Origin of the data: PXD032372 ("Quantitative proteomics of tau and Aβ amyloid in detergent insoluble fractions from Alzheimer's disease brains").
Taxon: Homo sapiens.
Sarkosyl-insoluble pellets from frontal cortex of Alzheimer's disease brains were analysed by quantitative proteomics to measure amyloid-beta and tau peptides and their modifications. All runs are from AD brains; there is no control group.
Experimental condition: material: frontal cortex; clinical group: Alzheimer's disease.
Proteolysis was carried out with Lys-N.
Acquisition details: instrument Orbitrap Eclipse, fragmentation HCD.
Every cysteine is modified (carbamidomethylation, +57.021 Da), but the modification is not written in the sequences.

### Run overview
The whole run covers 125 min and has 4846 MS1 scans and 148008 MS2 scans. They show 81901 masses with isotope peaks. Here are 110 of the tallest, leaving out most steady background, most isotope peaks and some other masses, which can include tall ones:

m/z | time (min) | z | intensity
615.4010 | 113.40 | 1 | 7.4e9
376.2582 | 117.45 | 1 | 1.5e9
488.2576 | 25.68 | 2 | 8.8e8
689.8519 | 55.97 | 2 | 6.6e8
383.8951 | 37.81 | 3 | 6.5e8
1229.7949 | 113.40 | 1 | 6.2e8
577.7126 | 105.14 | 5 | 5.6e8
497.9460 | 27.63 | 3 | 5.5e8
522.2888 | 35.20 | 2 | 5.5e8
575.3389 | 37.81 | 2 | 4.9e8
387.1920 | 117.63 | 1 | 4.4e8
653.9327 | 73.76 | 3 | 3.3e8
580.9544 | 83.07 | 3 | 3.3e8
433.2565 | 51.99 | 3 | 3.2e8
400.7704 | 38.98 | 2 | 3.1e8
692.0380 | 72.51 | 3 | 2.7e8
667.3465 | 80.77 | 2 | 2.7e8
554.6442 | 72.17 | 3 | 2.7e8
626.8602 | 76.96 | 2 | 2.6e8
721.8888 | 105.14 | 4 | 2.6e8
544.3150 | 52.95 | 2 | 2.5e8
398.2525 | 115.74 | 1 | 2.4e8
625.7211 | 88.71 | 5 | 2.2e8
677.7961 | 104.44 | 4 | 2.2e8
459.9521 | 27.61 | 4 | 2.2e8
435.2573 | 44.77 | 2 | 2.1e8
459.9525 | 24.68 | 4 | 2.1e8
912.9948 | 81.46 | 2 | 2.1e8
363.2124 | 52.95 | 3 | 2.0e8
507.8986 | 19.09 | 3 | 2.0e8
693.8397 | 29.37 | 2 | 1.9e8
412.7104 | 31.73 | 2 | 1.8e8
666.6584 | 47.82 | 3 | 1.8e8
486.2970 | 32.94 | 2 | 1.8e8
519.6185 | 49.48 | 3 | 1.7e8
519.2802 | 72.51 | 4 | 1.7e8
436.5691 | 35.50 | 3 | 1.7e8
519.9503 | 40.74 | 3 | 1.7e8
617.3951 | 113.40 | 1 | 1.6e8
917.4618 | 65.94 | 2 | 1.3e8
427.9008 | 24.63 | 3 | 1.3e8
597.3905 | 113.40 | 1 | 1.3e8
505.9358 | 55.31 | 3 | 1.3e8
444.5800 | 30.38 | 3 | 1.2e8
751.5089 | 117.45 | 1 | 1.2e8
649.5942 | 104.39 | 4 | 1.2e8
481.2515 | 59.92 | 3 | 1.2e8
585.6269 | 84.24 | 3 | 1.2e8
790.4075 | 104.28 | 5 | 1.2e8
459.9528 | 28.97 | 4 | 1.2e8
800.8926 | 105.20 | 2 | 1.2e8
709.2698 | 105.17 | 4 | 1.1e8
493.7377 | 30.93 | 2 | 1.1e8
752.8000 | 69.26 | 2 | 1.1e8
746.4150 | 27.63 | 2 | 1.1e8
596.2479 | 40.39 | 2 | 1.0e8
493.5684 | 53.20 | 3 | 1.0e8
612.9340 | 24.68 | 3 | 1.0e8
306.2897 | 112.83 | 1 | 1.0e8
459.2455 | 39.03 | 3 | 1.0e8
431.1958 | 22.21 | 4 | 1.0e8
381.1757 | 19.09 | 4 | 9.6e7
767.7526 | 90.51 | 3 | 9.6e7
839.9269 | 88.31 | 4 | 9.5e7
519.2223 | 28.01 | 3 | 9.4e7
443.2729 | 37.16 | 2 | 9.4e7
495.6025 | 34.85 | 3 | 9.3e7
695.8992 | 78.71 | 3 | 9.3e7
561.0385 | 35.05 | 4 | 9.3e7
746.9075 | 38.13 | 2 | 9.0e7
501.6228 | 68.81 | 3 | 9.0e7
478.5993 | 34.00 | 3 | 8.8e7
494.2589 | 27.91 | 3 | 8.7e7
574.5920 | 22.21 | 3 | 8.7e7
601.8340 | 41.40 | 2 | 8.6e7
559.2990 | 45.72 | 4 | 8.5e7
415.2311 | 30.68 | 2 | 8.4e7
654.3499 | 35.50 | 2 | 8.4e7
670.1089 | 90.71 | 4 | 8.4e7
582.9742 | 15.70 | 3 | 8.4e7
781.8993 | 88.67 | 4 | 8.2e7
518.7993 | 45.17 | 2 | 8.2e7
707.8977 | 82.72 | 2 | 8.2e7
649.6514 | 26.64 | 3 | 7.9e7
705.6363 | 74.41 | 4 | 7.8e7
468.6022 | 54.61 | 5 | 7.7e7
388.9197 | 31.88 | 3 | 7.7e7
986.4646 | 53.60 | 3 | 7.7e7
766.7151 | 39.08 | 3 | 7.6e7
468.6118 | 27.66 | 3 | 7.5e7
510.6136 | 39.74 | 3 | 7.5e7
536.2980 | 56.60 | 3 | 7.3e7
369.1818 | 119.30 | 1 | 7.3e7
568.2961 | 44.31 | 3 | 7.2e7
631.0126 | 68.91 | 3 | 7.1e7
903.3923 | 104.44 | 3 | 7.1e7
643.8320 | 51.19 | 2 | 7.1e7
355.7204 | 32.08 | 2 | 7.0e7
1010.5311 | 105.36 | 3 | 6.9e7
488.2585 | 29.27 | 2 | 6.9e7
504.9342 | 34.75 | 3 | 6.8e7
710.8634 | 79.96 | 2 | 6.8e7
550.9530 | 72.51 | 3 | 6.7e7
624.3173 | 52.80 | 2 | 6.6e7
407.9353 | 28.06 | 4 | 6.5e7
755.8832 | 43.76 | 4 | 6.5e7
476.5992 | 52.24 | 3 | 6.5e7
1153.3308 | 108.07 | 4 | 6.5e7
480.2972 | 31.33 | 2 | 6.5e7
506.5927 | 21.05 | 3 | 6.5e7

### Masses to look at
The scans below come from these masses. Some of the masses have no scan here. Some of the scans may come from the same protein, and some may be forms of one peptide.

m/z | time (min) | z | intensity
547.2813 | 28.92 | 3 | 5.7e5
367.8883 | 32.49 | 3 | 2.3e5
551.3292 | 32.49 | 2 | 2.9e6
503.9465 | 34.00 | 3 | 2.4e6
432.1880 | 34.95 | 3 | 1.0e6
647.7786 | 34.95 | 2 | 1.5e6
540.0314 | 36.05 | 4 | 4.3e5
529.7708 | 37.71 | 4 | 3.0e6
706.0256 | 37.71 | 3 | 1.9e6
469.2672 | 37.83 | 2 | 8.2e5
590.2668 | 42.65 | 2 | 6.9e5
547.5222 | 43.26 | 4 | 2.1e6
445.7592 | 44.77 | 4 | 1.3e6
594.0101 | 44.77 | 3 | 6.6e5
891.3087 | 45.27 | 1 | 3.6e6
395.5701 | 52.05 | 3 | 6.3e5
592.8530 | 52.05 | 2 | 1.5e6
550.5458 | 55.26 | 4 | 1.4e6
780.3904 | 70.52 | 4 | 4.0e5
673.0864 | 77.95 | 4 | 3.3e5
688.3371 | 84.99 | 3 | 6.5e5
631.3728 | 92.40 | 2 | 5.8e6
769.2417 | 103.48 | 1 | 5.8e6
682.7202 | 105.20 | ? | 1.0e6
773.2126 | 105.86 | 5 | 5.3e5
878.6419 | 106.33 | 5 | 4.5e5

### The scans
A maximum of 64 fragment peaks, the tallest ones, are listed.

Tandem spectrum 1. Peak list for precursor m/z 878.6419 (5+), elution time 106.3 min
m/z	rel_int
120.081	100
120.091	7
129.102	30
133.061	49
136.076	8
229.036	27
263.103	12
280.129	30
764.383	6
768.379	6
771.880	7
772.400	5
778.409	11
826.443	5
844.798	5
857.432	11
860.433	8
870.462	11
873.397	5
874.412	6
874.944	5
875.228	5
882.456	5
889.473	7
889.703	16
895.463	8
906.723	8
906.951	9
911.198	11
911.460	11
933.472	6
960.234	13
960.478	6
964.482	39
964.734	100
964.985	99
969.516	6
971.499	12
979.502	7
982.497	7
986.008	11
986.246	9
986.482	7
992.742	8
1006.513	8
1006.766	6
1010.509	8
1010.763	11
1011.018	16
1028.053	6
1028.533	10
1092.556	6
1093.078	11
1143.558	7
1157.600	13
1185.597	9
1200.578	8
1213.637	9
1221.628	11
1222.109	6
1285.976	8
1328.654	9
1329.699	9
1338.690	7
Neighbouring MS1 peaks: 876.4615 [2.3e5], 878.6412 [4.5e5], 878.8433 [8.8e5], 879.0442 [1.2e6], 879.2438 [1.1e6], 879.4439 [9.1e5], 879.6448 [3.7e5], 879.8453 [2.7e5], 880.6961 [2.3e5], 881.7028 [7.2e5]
Interpretation: KLQIQCVVEDDKVGTDLLEEEITKFEEHVQSVDIAAFN [0.90]
Protein: Elongation factor 1-delta (EEF1D, P29692)
Peak labels: y1 (133.061), y2 (280.129), y9 (964.482), y11 (1200.578), b10 (1213.637), b11 (1328.654), b13++ (778.409), b15++ (857.432), b17++ (971.499), b18++ (1028.053), b19++ (1092.556), b21++ (1221.628), y2-NH3 (263.103), parent-NH3^5 (875.228), Imm-F (120.081)

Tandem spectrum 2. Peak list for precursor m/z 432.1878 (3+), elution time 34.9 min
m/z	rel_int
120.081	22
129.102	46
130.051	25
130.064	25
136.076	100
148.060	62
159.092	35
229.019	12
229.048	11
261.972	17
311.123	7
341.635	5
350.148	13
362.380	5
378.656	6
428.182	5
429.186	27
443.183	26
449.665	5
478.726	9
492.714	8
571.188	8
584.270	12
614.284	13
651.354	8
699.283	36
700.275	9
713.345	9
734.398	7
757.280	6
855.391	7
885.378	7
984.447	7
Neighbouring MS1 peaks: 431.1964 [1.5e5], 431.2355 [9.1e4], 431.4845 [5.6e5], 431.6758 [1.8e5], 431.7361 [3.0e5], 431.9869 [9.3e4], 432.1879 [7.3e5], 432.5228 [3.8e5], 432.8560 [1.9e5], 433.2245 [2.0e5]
Interpretation: KSCAHDWVYE [0.99]
Protein: Nucleoside diphosphate kinase B (NME2, P22392) (or a close relative)
Peak labels: y1 (148.060), y2 (311.123), b5 (584.270), b6 (699.283), b6++ (350.148), b7 (885.378), b7++ (443.183), b8 (984.447), b8++ (492.714), y1-H2O (130.051), b4-H2O (429.186), b6-NH3++ (341.635), Imm-Y (136.076), Imm-W (159.092)

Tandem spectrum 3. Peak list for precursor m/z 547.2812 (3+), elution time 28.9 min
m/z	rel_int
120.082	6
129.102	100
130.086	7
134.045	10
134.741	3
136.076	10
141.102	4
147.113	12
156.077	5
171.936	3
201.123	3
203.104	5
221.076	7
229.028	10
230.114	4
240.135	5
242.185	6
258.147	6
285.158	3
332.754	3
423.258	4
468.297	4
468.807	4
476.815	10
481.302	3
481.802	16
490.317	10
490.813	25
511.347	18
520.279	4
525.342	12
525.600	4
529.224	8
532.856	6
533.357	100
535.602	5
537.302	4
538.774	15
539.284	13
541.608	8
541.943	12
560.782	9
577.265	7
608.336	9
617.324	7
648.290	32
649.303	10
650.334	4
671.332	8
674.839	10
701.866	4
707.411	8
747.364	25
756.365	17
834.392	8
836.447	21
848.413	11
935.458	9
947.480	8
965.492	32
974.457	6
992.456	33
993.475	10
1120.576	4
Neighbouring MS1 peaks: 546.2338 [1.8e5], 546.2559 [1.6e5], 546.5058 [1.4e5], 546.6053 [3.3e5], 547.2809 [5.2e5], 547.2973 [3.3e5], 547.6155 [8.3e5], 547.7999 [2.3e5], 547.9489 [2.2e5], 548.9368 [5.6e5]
Interpretation: KYDLKGSTVAREASD [0.99]
Protein: Phosphatidylinositol 5-phosphate 4-kinase type-2 beta (PIP4K2B, P78356) (or a close relative)
Peak labels: y1 (134.045), y2 (221.076), y5 (577.265), y6 (648.290), y7 (747.364), y8 (848.413), y9 (935.458), y10 (992.456), y11 (1120.576), y11++ (560.782), y12++ (617.324), y13++ (674.839), y14++ (756.365), b4 (520.279), y10-H2O (974.457), b13-NH3++ (701.866), parent-NH3+++ (541.608), Imm-Y (136.076), parent-NH3+++ M+1 (541.943)
Probably mixed in: KEEVGQYLK, 2+, precursor 547.30. Ions: y1 (147.113), b2 (258.147), y3 (423.258), y5 (608.336), b6 (671.332), y6 (707.411), y7 (836.447), b8 (947.480), y8 (965.492)

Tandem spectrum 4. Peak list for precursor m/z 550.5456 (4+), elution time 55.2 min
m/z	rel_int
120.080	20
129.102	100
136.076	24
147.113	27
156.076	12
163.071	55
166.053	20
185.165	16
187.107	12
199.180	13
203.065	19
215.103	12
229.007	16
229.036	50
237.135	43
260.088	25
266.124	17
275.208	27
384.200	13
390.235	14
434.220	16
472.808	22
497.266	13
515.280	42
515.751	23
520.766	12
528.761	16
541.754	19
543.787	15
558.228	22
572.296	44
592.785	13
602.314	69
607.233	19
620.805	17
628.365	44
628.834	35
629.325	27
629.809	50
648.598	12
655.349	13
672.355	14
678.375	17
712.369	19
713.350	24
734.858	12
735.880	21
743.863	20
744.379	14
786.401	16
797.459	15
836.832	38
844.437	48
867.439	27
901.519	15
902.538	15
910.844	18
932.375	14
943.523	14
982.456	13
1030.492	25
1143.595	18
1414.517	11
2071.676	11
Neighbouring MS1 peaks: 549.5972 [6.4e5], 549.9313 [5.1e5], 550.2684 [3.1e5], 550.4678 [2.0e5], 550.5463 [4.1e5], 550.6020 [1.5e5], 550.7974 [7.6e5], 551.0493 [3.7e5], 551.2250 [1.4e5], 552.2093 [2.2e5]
Interpretation: KVTEGLTDVILYHQPDDKK [0.99]
Protein: Heterogeneous nuclear ribonucleoprotein Q (SYNCRIP, O60506)
Peak labels: y1 (147.113), y2 (275.208), y3 (390.235), y5 (602.314), y7 (867.439), y7++ (434.220), y8 (1030.492), y8++ (515.751), y9 (1143.595), y9++ (572.296), y10++ (628.834), y11++ (678.375), y12++ (735.880), y13++ (786.401), b5 (515.280), b6 (628.365), b8 (844.437), b9 (943.523), y1-H2O (129.102), y3-NH3++ (187.107), y6-H2O (712.369), y6-NH3 (713.350), b5-H2O (497.266), internal DV (215.103), internal HQ (266.124), Imm-Y (136.076)

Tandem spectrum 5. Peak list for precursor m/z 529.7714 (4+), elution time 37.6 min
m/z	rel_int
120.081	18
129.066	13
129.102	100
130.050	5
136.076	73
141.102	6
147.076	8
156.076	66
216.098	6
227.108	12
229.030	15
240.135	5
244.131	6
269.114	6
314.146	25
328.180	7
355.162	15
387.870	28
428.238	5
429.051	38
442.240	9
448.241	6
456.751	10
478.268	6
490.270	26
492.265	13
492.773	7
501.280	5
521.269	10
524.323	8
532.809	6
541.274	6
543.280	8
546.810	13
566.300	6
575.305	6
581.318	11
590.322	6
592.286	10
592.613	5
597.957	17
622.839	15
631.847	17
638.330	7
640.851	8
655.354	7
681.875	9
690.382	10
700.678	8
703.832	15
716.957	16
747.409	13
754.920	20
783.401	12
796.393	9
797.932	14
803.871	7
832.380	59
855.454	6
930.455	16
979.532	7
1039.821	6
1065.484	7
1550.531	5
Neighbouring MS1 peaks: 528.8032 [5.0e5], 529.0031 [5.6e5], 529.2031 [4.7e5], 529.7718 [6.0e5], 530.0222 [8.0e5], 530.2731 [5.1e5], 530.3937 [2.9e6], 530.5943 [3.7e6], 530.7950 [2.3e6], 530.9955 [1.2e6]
Interpretation: KTVKHGAGAEISTVNPEQYS [0.90]
Protein: Phosphatidylinositol 5-phosphate 4-kinase type-2 beta (PIP4K2B, P78356) (or a close relative)
Peak labels: y2 (269.114), b10 (979.532), b10++ (490.270), b11++ (546.810), b12++ (590.322), b13++ (640.851), b14++ (690.382), b15++ (747.409), b12-H2O++ (581.318), b13-H2O++ (631.847), b14-NH3++ (681.875), internal PEQ (355.162), Imm-Y (136.076)

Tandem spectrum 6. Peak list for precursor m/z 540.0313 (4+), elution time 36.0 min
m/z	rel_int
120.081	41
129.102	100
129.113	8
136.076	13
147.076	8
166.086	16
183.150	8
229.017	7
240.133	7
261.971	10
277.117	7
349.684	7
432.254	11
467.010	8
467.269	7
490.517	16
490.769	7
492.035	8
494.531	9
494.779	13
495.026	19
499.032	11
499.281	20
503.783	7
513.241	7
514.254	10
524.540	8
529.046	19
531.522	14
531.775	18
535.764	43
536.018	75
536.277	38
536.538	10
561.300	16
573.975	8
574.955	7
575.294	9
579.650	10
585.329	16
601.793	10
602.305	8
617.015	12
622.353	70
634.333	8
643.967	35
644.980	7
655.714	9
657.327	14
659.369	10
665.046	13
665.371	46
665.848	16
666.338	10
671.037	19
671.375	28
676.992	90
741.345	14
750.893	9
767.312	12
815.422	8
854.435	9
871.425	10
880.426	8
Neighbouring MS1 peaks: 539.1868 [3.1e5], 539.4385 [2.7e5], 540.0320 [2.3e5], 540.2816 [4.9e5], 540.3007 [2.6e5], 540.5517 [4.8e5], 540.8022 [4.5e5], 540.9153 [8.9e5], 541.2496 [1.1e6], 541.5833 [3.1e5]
Interpretation: KEAAQEAVKLYNNHEIRSG [0.90]
Protein: Heterogeneous nuclear ribonucleoprotein Q (SYNCRIP, O60506)
Peak labels: y4 (432.254), y5 (561.300), y6++ (349.684), y10++ (601.793), y11++ (665.848), y13++ (750.893), y14++ (815.422), b6 (657.327), b2-H2O (240.133), b15-H2O++ (854.435), Imm-R (129.113), Imm-Y (136.076)

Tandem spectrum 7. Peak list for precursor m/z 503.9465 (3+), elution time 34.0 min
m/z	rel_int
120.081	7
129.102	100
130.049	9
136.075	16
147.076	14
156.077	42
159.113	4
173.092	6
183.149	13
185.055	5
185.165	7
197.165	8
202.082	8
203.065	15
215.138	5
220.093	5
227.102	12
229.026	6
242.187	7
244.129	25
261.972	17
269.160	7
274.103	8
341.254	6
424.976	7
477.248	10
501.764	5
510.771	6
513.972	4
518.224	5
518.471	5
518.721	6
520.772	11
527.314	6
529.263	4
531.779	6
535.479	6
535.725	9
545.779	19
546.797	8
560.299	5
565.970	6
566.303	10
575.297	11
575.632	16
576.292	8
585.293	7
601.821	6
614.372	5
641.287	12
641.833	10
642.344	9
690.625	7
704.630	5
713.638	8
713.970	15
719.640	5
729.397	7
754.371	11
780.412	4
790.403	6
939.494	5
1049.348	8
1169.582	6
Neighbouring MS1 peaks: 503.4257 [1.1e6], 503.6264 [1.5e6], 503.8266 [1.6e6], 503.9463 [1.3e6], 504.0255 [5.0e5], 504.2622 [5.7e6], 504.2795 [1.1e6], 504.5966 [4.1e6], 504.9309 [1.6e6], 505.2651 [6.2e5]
Interpretation: KVIETGKIDQEIH [0.99]
Protein: Contactin-associated protein-like 2 (CNTNAP2, Q9UHC6)
Peak labels: y1 (156.077), y2 (269.160), y5 (641.287), y6 (754.371), y8 (939.494), y9++ (520.772), y10 (1169.582), y10++ (585.293), y11++ (641.833), b3 (341.254), y10-H2O++ (576.292)

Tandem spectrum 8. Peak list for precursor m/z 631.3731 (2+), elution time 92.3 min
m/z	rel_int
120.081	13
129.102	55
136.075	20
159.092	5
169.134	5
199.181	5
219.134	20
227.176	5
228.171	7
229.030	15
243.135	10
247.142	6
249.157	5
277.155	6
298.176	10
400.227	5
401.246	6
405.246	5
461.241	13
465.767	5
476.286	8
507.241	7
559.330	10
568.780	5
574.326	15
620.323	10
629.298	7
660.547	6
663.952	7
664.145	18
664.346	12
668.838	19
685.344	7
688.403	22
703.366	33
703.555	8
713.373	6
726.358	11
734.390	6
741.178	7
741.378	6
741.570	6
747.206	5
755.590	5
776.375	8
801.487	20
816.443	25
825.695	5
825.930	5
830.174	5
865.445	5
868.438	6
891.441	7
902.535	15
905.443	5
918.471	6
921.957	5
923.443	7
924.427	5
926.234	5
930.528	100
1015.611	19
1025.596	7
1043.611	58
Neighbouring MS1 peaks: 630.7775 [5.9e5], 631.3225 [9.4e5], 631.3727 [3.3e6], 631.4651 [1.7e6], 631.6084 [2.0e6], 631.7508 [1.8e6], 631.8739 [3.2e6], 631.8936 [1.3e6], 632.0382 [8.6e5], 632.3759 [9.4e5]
Interpretation: KVPVTYLELLS [0.99]
Protein: Endophilin-B2 (SH3GLB2, Q9NR46)
Peak labels: y2 (219.134), b2 (228.171), b6 (688.403), b7 (801.487), b7++ (401.246), b8 (930.528), b8++ (465.767), b9 (1043.611), b9-H2O (1025.596), a8 (902.535), a9 (1015.611), internal PVT (298.176), internal PVTY (461.241), internal TYLE (507.241), internal PVTYL (574.326), internal PVTYLE (703.366), Imm-Y (136.075)

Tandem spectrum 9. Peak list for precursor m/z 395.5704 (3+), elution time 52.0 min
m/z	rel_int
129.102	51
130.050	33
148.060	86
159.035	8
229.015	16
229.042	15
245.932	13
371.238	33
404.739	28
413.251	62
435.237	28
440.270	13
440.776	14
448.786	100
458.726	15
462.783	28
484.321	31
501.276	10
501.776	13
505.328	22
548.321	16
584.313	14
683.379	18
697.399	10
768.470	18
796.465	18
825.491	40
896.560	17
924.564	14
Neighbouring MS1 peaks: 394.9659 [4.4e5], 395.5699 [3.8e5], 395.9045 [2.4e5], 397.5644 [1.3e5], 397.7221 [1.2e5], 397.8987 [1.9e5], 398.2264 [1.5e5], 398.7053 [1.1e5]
Interpretation: KLEARLNVLE [0.90]
Protein: Elongation factor 1-delta (EEF1D, P29692)
Peak labels: y1 (148.060), b7 (825.491), b7++ (413.251), b8 (924.564), b8++ (462.783), y1-H2O (130.050), y7-H2O (796.465), b7-NH3++ (404.739), a8 (896.560)

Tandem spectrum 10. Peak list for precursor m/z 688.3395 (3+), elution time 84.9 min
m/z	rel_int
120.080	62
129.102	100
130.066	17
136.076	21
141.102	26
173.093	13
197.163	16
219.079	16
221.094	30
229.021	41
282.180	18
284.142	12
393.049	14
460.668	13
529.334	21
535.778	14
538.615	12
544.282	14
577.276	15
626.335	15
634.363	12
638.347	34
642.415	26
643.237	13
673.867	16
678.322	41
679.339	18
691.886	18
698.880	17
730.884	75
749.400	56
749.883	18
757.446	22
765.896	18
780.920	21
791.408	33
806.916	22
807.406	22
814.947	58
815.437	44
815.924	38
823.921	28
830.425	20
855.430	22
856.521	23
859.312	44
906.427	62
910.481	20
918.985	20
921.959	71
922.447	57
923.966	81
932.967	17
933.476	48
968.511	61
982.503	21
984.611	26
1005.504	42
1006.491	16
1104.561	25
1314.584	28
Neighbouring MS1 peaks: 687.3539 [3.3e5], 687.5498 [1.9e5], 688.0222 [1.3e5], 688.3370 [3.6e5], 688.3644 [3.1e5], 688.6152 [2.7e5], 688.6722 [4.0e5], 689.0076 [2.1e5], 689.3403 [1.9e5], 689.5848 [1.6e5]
Interpretation: KSSILLDVKPWDDETDMA [0.99]
Protein: Elongation factor 1-delta (EEF1D, P29692) (or a close relative)
Peak labels: y2 (221.094), b5 (529.334), b6 (642.415), b7 (757.446), b8 (856.521), b9 (984.611), b11++ (634.363), b12++ (691.886), b13++ (749.400), b16++ (921.959), b15-H2O++ (855.430)

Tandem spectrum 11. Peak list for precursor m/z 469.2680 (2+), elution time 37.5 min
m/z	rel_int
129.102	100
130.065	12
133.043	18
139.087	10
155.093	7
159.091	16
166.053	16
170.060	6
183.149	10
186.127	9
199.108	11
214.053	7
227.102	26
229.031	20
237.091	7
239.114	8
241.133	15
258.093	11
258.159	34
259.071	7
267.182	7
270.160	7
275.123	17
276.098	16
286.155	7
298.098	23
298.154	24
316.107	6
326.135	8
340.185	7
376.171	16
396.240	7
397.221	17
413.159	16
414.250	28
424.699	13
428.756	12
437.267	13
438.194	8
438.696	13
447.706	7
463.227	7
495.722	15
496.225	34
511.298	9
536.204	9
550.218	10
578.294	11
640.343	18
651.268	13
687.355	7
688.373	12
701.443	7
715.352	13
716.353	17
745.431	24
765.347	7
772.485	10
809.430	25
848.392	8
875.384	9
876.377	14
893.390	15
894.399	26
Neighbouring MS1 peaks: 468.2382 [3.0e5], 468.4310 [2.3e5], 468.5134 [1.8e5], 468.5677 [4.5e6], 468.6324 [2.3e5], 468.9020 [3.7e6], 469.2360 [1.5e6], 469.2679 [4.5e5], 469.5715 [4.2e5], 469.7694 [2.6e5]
Interpretation: KGFRLVAM[+15.9949] [0.90]
Protein: Nucleoside diphosphate kinase B (NME2, P22392) (or a close relative)
Peak labels: y1 (166.053), y2 (237.091), y7 (809.430), b2 (186.127), b6 (701.443), b7 (772.485), y7-CH4SO (745.431), parent-CH4SO++ (437.267)
Probably mixed in: KWVPEITHHCP, 3+, precursor 468.57. Ions: y3 (413.159), b3 (414.250), y4 (550.218), b5 (640.343), y5 (651.268), y7 (893.390)

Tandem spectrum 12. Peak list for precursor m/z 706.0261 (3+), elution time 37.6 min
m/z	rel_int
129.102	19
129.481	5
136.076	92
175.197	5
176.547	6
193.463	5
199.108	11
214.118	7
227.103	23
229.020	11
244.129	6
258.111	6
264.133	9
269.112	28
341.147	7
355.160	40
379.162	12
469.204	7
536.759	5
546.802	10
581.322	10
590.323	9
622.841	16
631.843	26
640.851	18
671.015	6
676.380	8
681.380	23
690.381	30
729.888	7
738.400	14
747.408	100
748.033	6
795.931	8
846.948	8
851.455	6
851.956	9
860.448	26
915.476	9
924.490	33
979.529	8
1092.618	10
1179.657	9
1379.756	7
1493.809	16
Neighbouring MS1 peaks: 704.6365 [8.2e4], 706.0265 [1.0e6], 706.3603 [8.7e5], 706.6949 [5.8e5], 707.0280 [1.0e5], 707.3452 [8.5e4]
Same neutral mass as scan 5, at another charge and at about the same time. The peaks in common include scan 5's b10, b11++, b12++, b13++, b14++, b15++ and y2.
Interpretation: KTVKHGAGAEISTVNPEQYS [0.90]
Protein: Phosphatidylinositol 5-phosphate 4-kinase type-2 beta (PIP4K2B, P78356) (or a close relative)
Peak labels: y2 (269.112), b10 (979.529), b11 (1092.618), b11++ (546.802), b12 (1179.657), b12++ (590.323), b13++ (640.851), b14 (1379.756), b14++ (690.381), b15 (1493.809), b15++ (747.408), b16++ (795.931), b17++ (860.448), b18++ (924.490), y3-H2O (379.162), b12-H2O++ (581.322), b13-H2O++ (631.843), b14-H2O++ (681.380), b15-H2O++ (738.400), b17-H2O++ (851.455), b17-NH3++ (851.956), b18-H2O++ (915.476), internal PE-CO (199.108), internal VN (214.118), internal PE (227.103), internal NPE (341.147), internal PEQ (355.160), internal NPEQ (469.204), Imm-Y (136.076)

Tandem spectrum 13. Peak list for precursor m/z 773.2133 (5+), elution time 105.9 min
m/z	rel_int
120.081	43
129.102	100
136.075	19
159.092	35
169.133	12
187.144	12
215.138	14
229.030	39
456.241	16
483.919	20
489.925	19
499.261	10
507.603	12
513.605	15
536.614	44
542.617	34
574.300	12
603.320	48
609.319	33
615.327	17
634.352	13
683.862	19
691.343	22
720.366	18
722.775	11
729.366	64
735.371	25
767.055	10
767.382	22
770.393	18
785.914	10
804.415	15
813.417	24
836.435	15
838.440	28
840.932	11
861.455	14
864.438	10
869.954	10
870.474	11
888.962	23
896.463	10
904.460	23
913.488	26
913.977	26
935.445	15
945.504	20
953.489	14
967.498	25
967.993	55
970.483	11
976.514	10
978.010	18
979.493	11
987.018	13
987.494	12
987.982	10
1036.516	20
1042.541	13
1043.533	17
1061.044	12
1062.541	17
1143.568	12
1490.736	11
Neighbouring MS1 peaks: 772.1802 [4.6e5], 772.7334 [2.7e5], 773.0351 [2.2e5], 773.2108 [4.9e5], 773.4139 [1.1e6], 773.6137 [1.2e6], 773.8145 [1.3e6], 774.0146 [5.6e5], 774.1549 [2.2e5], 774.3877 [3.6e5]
Interpretation: KQLGAAERDFIHTASISFLTPLRNFLEGDWKTIS [0.90]
Protein: Endophilin-B2 (SH3GLB2, Q9NR46)
Peak labels: y5 (634.352), y8 (935.445), y14++ (838.440), y15++ (888.962), y16++ (945.504), y18++ (1062.541), b11++ (615.327), b12++ (683.862), b12+++ (456.241), b13+++ (489.925), b14+++ (513.605), b15++ (813.417), b15+++ (542.617), b16++ (869.954), b17++ (913.488), b17+++ (609.319), b18++ (987.018), b2-H2O++ (120.081), b15-H2O++ (804.415), b16-NH3++ (861.455), b17-H2O++ (904.460), b18-H2O++ (978.010), internal FIHT (499.261), Imm-W (159.092)

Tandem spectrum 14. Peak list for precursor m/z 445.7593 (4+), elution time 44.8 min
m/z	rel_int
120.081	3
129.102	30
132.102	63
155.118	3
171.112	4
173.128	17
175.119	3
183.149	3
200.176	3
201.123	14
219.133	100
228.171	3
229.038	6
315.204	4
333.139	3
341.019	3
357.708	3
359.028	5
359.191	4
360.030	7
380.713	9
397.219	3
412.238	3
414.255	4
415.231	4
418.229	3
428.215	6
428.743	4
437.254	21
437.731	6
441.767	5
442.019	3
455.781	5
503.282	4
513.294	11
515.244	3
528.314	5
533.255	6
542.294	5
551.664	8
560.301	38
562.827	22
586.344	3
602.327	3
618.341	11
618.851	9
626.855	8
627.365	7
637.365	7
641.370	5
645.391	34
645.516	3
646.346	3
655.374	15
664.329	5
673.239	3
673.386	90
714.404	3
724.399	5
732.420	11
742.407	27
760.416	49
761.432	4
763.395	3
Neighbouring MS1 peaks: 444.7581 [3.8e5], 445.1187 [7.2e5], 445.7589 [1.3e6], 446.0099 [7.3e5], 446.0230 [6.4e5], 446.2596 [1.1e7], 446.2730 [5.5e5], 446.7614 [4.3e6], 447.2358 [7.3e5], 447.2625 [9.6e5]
Interpretation: KQASLQVDRLPQQIR [0.90]
Protein: Contactin-associated protein-like 2 (CNTNAP2, Q9UHC6)
Peak labels: y1 (175.119), y5 (641.370), y7++ (455.781), y8++ (513.294), y9++ (562.827), y10++ (626.855), b4 (415.231), b5 (528.314), b11++ (618.851), y10-NH3++ (618.341), b2-H2O++ (120.081), b4-H2O (397.219)

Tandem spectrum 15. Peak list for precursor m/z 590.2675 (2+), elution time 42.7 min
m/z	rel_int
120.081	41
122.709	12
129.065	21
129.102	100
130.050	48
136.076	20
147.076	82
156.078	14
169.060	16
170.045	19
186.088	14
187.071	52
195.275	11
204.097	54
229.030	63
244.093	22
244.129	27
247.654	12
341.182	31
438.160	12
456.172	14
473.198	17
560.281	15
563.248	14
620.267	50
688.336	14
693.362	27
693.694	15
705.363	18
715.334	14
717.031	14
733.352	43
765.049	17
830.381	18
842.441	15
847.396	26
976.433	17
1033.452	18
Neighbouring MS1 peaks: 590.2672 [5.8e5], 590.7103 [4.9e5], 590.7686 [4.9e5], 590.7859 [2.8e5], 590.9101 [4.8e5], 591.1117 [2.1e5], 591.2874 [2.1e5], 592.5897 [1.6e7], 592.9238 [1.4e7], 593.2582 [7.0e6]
Interpretation: KDNDFINEGQ [0.50] / KDNDFLNEGQ [0.50]
The I/L forms fit the peaks equally well.
Protein: Phosphatidylinositol 5-phosphate 4-kinase type-2 beta (PIP4K2B, P78356) (or a close relative)
Peak labels for the first candidate: y1 (147.076), y2 (204.097), b2 (244.129), b4 (473.198), b5 (620.267), b6 (733.352), b7 (847.396), b8 (976.433), b9 (1033.452), y1-H2O (129.065), y1-NH3 (130.050), y2-H2O (186.088), y2-NH3 (187.071), b4-NH3 (456.172), b6-H2O (715.334), internal NE (244.093), Imm-F (120.081)

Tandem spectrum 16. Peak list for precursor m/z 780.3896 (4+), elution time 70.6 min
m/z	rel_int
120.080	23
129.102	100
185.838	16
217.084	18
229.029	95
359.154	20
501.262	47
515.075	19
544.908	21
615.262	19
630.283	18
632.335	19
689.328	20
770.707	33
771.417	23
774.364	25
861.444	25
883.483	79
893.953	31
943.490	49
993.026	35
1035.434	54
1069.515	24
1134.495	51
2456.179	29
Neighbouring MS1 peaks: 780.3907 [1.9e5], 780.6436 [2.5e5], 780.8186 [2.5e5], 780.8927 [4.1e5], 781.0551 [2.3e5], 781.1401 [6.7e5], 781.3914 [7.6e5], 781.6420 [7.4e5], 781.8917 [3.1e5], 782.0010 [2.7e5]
Interpretation: KDAGFLSYKDHLPVSQVVVGDTDRQGSEA [0.60] / something unlisted [0.40]
Protein: Contactin-associated protein-like 2 (CNTNAP2, Q9UHC6), if the peptide is right
Peak labels: y10 (1035.434), y11 (1134.495), y15++ (774.364), b6 (632.335), b16++ (893.953), b17++ (943.490), b18++ (993.026), y6-NH3 (630.283), Imm-F (120.080)

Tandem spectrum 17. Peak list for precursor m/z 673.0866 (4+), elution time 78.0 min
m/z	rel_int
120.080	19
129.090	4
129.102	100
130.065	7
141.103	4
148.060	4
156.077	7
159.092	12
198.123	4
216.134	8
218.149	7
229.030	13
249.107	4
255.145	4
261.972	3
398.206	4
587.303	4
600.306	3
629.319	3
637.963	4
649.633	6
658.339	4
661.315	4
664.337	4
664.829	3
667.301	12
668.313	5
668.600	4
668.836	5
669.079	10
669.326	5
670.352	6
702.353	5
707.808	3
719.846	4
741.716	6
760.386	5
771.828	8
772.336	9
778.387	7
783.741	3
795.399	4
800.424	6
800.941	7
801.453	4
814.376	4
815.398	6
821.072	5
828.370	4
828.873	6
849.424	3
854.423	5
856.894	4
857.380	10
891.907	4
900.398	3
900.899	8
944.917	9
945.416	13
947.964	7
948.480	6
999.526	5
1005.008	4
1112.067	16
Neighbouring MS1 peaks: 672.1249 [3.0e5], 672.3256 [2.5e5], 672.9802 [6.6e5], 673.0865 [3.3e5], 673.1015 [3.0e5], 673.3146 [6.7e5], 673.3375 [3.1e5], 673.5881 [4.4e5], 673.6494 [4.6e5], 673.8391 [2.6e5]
Interpretation: KTELDAHFENLLARADSTKNWTE [0.90]
Protein: Endophilin-B2 (SH3GLB2, Q9NR46)
Peak labels: y1 (148.060), y2 (249.107), y16++ (947.964), y22+++ (854.423), b5 (587.303), b6 (658.339), b7 (795.399), b7++ (398.206), parent-NH3++++ (668.836), Imm-F (120.080), Imm-W (159.092)

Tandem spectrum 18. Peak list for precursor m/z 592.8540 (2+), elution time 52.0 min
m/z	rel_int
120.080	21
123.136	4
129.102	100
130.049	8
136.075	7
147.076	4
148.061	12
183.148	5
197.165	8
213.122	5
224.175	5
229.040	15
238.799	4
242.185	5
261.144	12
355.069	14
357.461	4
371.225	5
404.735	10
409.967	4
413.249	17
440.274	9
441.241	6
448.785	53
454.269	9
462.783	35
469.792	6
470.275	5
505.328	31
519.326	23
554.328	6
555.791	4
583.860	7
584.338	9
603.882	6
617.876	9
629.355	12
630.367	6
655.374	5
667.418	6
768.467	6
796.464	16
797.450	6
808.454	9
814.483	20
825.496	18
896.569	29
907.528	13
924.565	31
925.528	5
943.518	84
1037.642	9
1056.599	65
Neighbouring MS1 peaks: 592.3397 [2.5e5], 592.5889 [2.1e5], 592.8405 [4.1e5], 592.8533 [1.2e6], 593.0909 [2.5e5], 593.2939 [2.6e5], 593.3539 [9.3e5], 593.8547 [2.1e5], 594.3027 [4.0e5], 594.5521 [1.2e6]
The same neutral mass as scan 9, at another charge and at about the same time. Recurring here: scan 9's b7, b7++, b8, b8++ and y1.
Interpretation: KLEARLNVLE [0.99]
Protein: Elongation factor 1-delta (EEF1D, P29692)
Peak labels: y1 (148.061), y2 (261.144), y7 (814.483), y8 (943.518), y9 (1056.599), b2 (242.185), b3 (371.225), b7 (825.496), b7++ (413.249), b8 (924.565), b8++ (462.783), b9 (1037.642), b9++ (519.326), y1-H2O (130.049), y7-H2O (796.464), y7-NH3 (797.450), b2-H2O (224.175), b7-NH3 (808.454), b7-NH3++ (404.735), b8-NH3 (907.528), b8-NH3++ (454.269), a8 (896.569), parent-NH3++ (584.338)

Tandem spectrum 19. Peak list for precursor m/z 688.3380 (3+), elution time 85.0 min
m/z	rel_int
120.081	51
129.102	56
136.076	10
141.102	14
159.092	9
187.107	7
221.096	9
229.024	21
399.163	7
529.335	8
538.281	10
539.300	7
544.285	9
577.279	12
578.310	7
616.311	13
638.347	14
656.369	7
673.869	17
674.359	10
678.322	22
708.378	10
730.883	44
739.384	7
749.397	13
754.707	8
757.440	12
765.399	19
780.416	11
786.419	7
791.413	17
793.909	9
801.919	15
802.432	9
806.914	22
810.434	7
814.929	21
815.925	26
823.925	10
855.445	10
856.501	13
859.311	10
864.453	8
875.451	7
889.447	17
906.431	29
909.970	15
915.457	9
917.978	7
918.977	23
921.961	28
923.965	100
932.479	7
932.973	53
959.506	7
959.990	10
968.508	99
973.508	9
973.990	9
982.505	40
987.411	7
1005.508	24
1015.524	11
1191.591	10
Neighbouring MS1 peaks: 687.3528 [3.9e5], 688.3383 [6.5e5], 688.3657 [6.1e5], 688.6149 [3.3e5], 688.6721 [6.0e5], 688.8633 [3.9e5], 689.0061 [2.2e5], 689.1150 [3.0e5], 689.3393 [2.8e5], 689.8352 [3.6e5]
The same precursor as scan 10 and at about the same time. The peaks in common include scan 10's b5, b7, b13++, b16++ and y2.
Interpretation: KSSILLDVKPWDDETDMA [0.90]
Protein: Elongation factor 1-delta (EEF1D, P29692) (or a close relative)
Peak labels: y2 (221.096), b5 (529.335), b7 (757.440), b8 (856.501), b13++ (749.397), b15++ (864.453), b16++ (921.961), b15-H2O++ (855.445), Imm-W (159.092)

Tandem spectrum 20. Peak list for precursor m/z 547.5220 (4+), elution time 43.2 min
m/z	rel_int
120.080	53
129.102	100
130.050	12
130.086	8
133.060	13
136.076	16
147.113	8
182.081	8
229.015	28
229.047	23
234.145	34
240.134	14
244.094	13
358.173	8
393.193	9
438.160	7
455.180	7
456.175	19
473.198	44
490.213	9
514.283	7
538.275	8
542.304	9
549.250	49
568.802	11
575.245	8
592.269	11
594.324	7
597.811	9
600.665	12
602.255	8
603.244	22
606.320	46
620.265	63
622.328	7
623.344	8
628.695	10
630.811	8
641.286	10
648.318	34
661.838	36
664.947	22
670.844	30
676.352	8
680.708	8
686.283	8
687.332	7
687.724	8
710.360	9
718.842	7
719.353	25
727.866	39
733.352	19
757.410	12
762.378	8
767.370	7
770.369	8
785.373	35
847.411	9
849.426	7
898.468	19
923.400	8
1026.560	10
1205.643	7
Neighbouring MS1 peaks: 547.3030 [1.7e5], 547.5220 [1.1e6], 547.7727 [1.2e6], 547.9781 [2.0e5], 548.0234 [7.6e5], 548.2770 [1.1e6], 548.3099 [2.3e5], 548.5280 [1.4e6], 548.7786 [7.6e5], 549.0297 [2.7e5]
Interpretation: KDNDFLNEGQKLHVGEESK [0.99]
Protein: Phosphatidylinositol 5-phosphate 4-kinase type-2 beta (PIP4K2B, P78356)
Peak labels: y1 (147.113), y2 (234.145), y5 (549.250), y6 (648.318), y7 (785.373), y7++ (393.193), y8 (898.468), y9 (1026.560), y11++ (606.320), y12++ (670.844), y13++ (727.866), b3 (358.173), b4 (473.198), b5 (620.265), b6 (733.352), b7 (847.411), b13++ (770.369), y1-H2O (129.102), y1-NH3 (130.086), y7-H2O (767.370), y10-H2O++ (568.802), y11-NH3++ (597.811), y12-H2O++ (661.838), y13-NH3++ (719.353), y15-NH3++ (849.426), b4-H2O (455.180), b4-NH3 (456.175), b5-H2O (602.255), b5-NH3 (603.244), a5 (592.269), internal NE (244.094), Imm-F (120.080)

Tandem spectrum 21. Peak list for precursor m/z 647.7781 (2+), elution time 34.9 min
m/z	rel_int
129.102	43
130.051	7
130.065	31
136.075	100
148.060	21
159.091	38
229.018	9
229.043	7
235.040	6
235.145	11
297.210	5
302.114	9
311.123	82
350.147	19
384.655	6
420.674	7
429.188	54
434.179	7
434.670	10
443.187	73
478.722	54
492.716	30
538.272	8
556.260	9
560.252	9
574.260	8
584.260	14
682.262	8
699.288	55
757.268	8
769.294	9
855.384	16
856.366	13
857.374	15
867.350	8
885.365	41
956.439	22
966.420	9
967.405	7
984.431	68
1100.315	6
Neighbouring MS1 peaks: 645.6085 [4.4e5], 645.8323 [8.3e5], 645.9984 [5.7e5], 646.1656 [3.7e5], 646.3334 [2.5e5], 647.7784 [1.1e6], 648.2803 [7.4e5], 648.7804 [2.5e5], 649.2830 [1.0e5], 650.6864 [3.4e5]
The same neutral mass as scan 2, at another charge and at about the same time. Shared peaks include that scan's b6, b6++, b7, b7++, b8, b8++, y1 and y2.
Interpretation: KSCAHDWVYE [0.99]
Protein: Nucleoside diphosphate kinase B (NME2, P22392) (or a close relative)
Peak labels: y1 (148.060), y2 (311.123), b5 (584.260), b6 (699.288), b6++ (350.147), b7 (885.365), b7++ (443.187), b8 (984.431), b8++ (492.716), y1-H2O (130.051), b4-H2O (429.188), b6-NH3 (682.262), b7-H2O (867.350), b7-H2O++ (434.179), b7-NH3++ (434.670), b8-H2O (966.420), b8-NH3 (967.405), a7 (857.374), a8 (956.439), internal DW (302.114), Imm-Y (136.075), Imm-W (159.091)

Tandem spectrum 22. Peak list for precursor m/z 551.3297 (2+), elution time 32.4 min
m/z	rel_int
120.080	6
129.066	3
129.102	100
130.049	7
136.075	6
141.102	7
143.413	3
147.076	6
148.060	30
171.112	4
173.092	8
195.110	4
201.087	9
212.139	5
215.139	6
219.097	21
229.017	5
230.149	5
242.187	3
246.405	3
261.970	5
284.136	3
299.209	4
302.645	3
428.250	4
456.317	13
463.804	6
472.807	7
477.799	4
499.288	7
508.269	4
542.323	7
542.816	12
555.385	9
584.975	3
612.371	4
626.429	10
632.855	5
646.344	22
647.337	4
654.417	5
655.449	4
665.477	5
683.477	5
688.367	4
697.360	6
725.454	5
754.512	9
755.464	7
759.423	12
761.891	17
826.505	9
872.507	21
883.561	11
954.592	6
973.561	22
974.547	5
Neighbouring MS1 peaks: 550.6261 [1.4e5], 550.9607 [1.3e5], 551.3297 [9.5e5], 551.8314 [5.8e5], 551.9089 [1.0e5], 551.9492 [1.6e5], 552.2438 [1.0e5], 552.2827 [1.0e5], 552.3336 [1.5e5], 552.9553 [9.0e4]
Interpretation: KTLIKVAEAE [0.99]
Protein: Endophilin-B2 (SH3GLB2, Q9NR46)
Peak labels: y1 (148.060), y2 (219.097), y6 (646.344), y7 (759.423), y8 (872.507), y9 (973.561), b2 (230.149), b4 (456.317), b6 (683.477), b7 (754.512), b8 (883.561), b9 (954.592), b9++ (477.799), y1-H2O (130.049), y2-H2O (201.087), y8-NH3++ (428.250), b2-H2O (212.139), b6-H2O (665.477), parent-H2O++ (542.323), parent-NH3++ (542.816), internal VA (171.112), internal TL (215.139), internal IK (242.187), internal KVA (299.209)

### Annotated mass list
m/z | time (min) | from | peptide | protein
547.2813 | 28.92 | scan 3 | KYDLKGSTVAREASD | PIP4K2B (or a close relative)
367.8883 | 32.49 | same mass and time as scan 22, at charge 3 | KTLIKVAEAE | SH3GLB2
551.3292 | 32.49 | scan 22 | KTLIKVAEAE | SH3GLB2
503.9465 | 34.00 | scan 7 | KVIETGKIDQEIH | CNTNAP2
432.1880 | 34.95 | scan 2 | KSCAHDWVYE | NME2 (or a close relative)
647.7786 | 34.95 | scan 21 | KSCAHDWVYE | NME2 (or a close relative)
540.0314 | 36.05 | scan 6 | KEAAQEAVKLYNNHEIRSG | SYNCRIP
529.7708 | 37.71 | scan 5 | KTVKHGAGAEISTVNPEQYS | PIP4K2B (or a close relative)
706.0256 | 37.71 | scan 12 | KTVKHGAGAEISTVNPEQYS | PIP4K2B (or a close relative)
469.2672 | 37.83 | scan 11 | KGFRLVAM[+15.9949] | NME2 (or a close relative)
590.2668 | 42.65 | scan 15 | KDNDFINEGQ (I or L uncertain) | PIP4K2B (or a close relative)
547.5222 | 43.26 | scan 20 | KDNDFLNEGQKLHVGEESK | PIP4K2B
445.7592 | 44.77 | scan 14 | KQASLQVDRLPQQIR | CNTNAP2
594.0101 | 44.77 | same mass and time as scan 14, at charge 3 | KQASLQVDRLPQQIR | CNTNAP2
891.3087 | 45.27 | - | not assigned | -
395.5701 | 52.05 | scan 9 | KLEARLNVLE | EEF1D
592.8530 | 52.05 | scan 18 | KLEARLNVLE | EEF1D
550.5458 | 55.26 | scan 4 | KVTEGLTDVILYHQPDDKK | SYNCRIP
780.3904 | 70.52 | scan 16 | KDAGFLSYKDHLPVSQVVVGDTDRQGSEA (uncertain) | CNTNAP2, if the peptide is right
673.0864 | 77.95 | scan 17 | KTELDAHFENLLARADSTKNWTE | SH3GLB2
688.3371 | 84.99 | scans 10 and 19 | KSSILLDVKPWDDETDMA | EEF1D (or a close relative)
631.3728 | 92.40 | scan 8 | KVPVTYLELLS | SH3GLB2
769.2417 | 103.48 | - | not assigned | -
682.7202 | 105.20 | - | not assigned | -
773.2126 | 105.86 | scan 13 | KQLGAAERDFIHTASISFLTPLRNFLEGDWKTIS | SH3GLB2
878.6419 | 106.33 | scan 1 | KLQIQCVVEDDKVGTDLLEEEITKFEEHVQSVDIAAFN | EEF1D

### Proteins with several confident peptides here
- Scans 1, 9, 10, 18 and 19: 3 peptides of Elongation factor 1-delta (EEF1D, P29692). These scans cover residues 107-116, 195-212 and 242-279 of its 281 residues. 1 of the peptides could also come from a close relative.
- Scans 2, 11 and 21: 2 peptides of Nucleoside diphosphate kinase B (NME2, P22392). These scans cover residues 31-38 and 143-152 of its 152 residues. Each could also come from a close relative.
- Scans 3, 5, 12, 15 and 20: 4 peptides of Phosphatidylinositol 5-phosphate 4-kinase type-2 beta (PIP4K2B, P78356). These scans cover residues 214-228, 239-257 and 385-404 of its 416 residues. 3 of the peptides could also come from a close relative.
- Scans 4 and 6: 2 peptides of Heterogeneous nuclear ribonucleoprotein Q (SYNCRIP, O60506). These scans cover residues 213-231 and 265-283 of its 623 residues.
- Scans 7 and 14: 2 peptides of Contactin-associated protein-like 2 (CNTNAP2, Q9UHC6). These scans cover residues 892-906 and 1156-1168 of its 1331 residues. Scan 16 may belong here too.
- Scans 8, 13, 17 and 22: 4 peptides of Endophilin-B2 (SH3GLB2, Q9NR46). These scans cover residues 32-54, 113-156 and 385-395 of its 395 residues.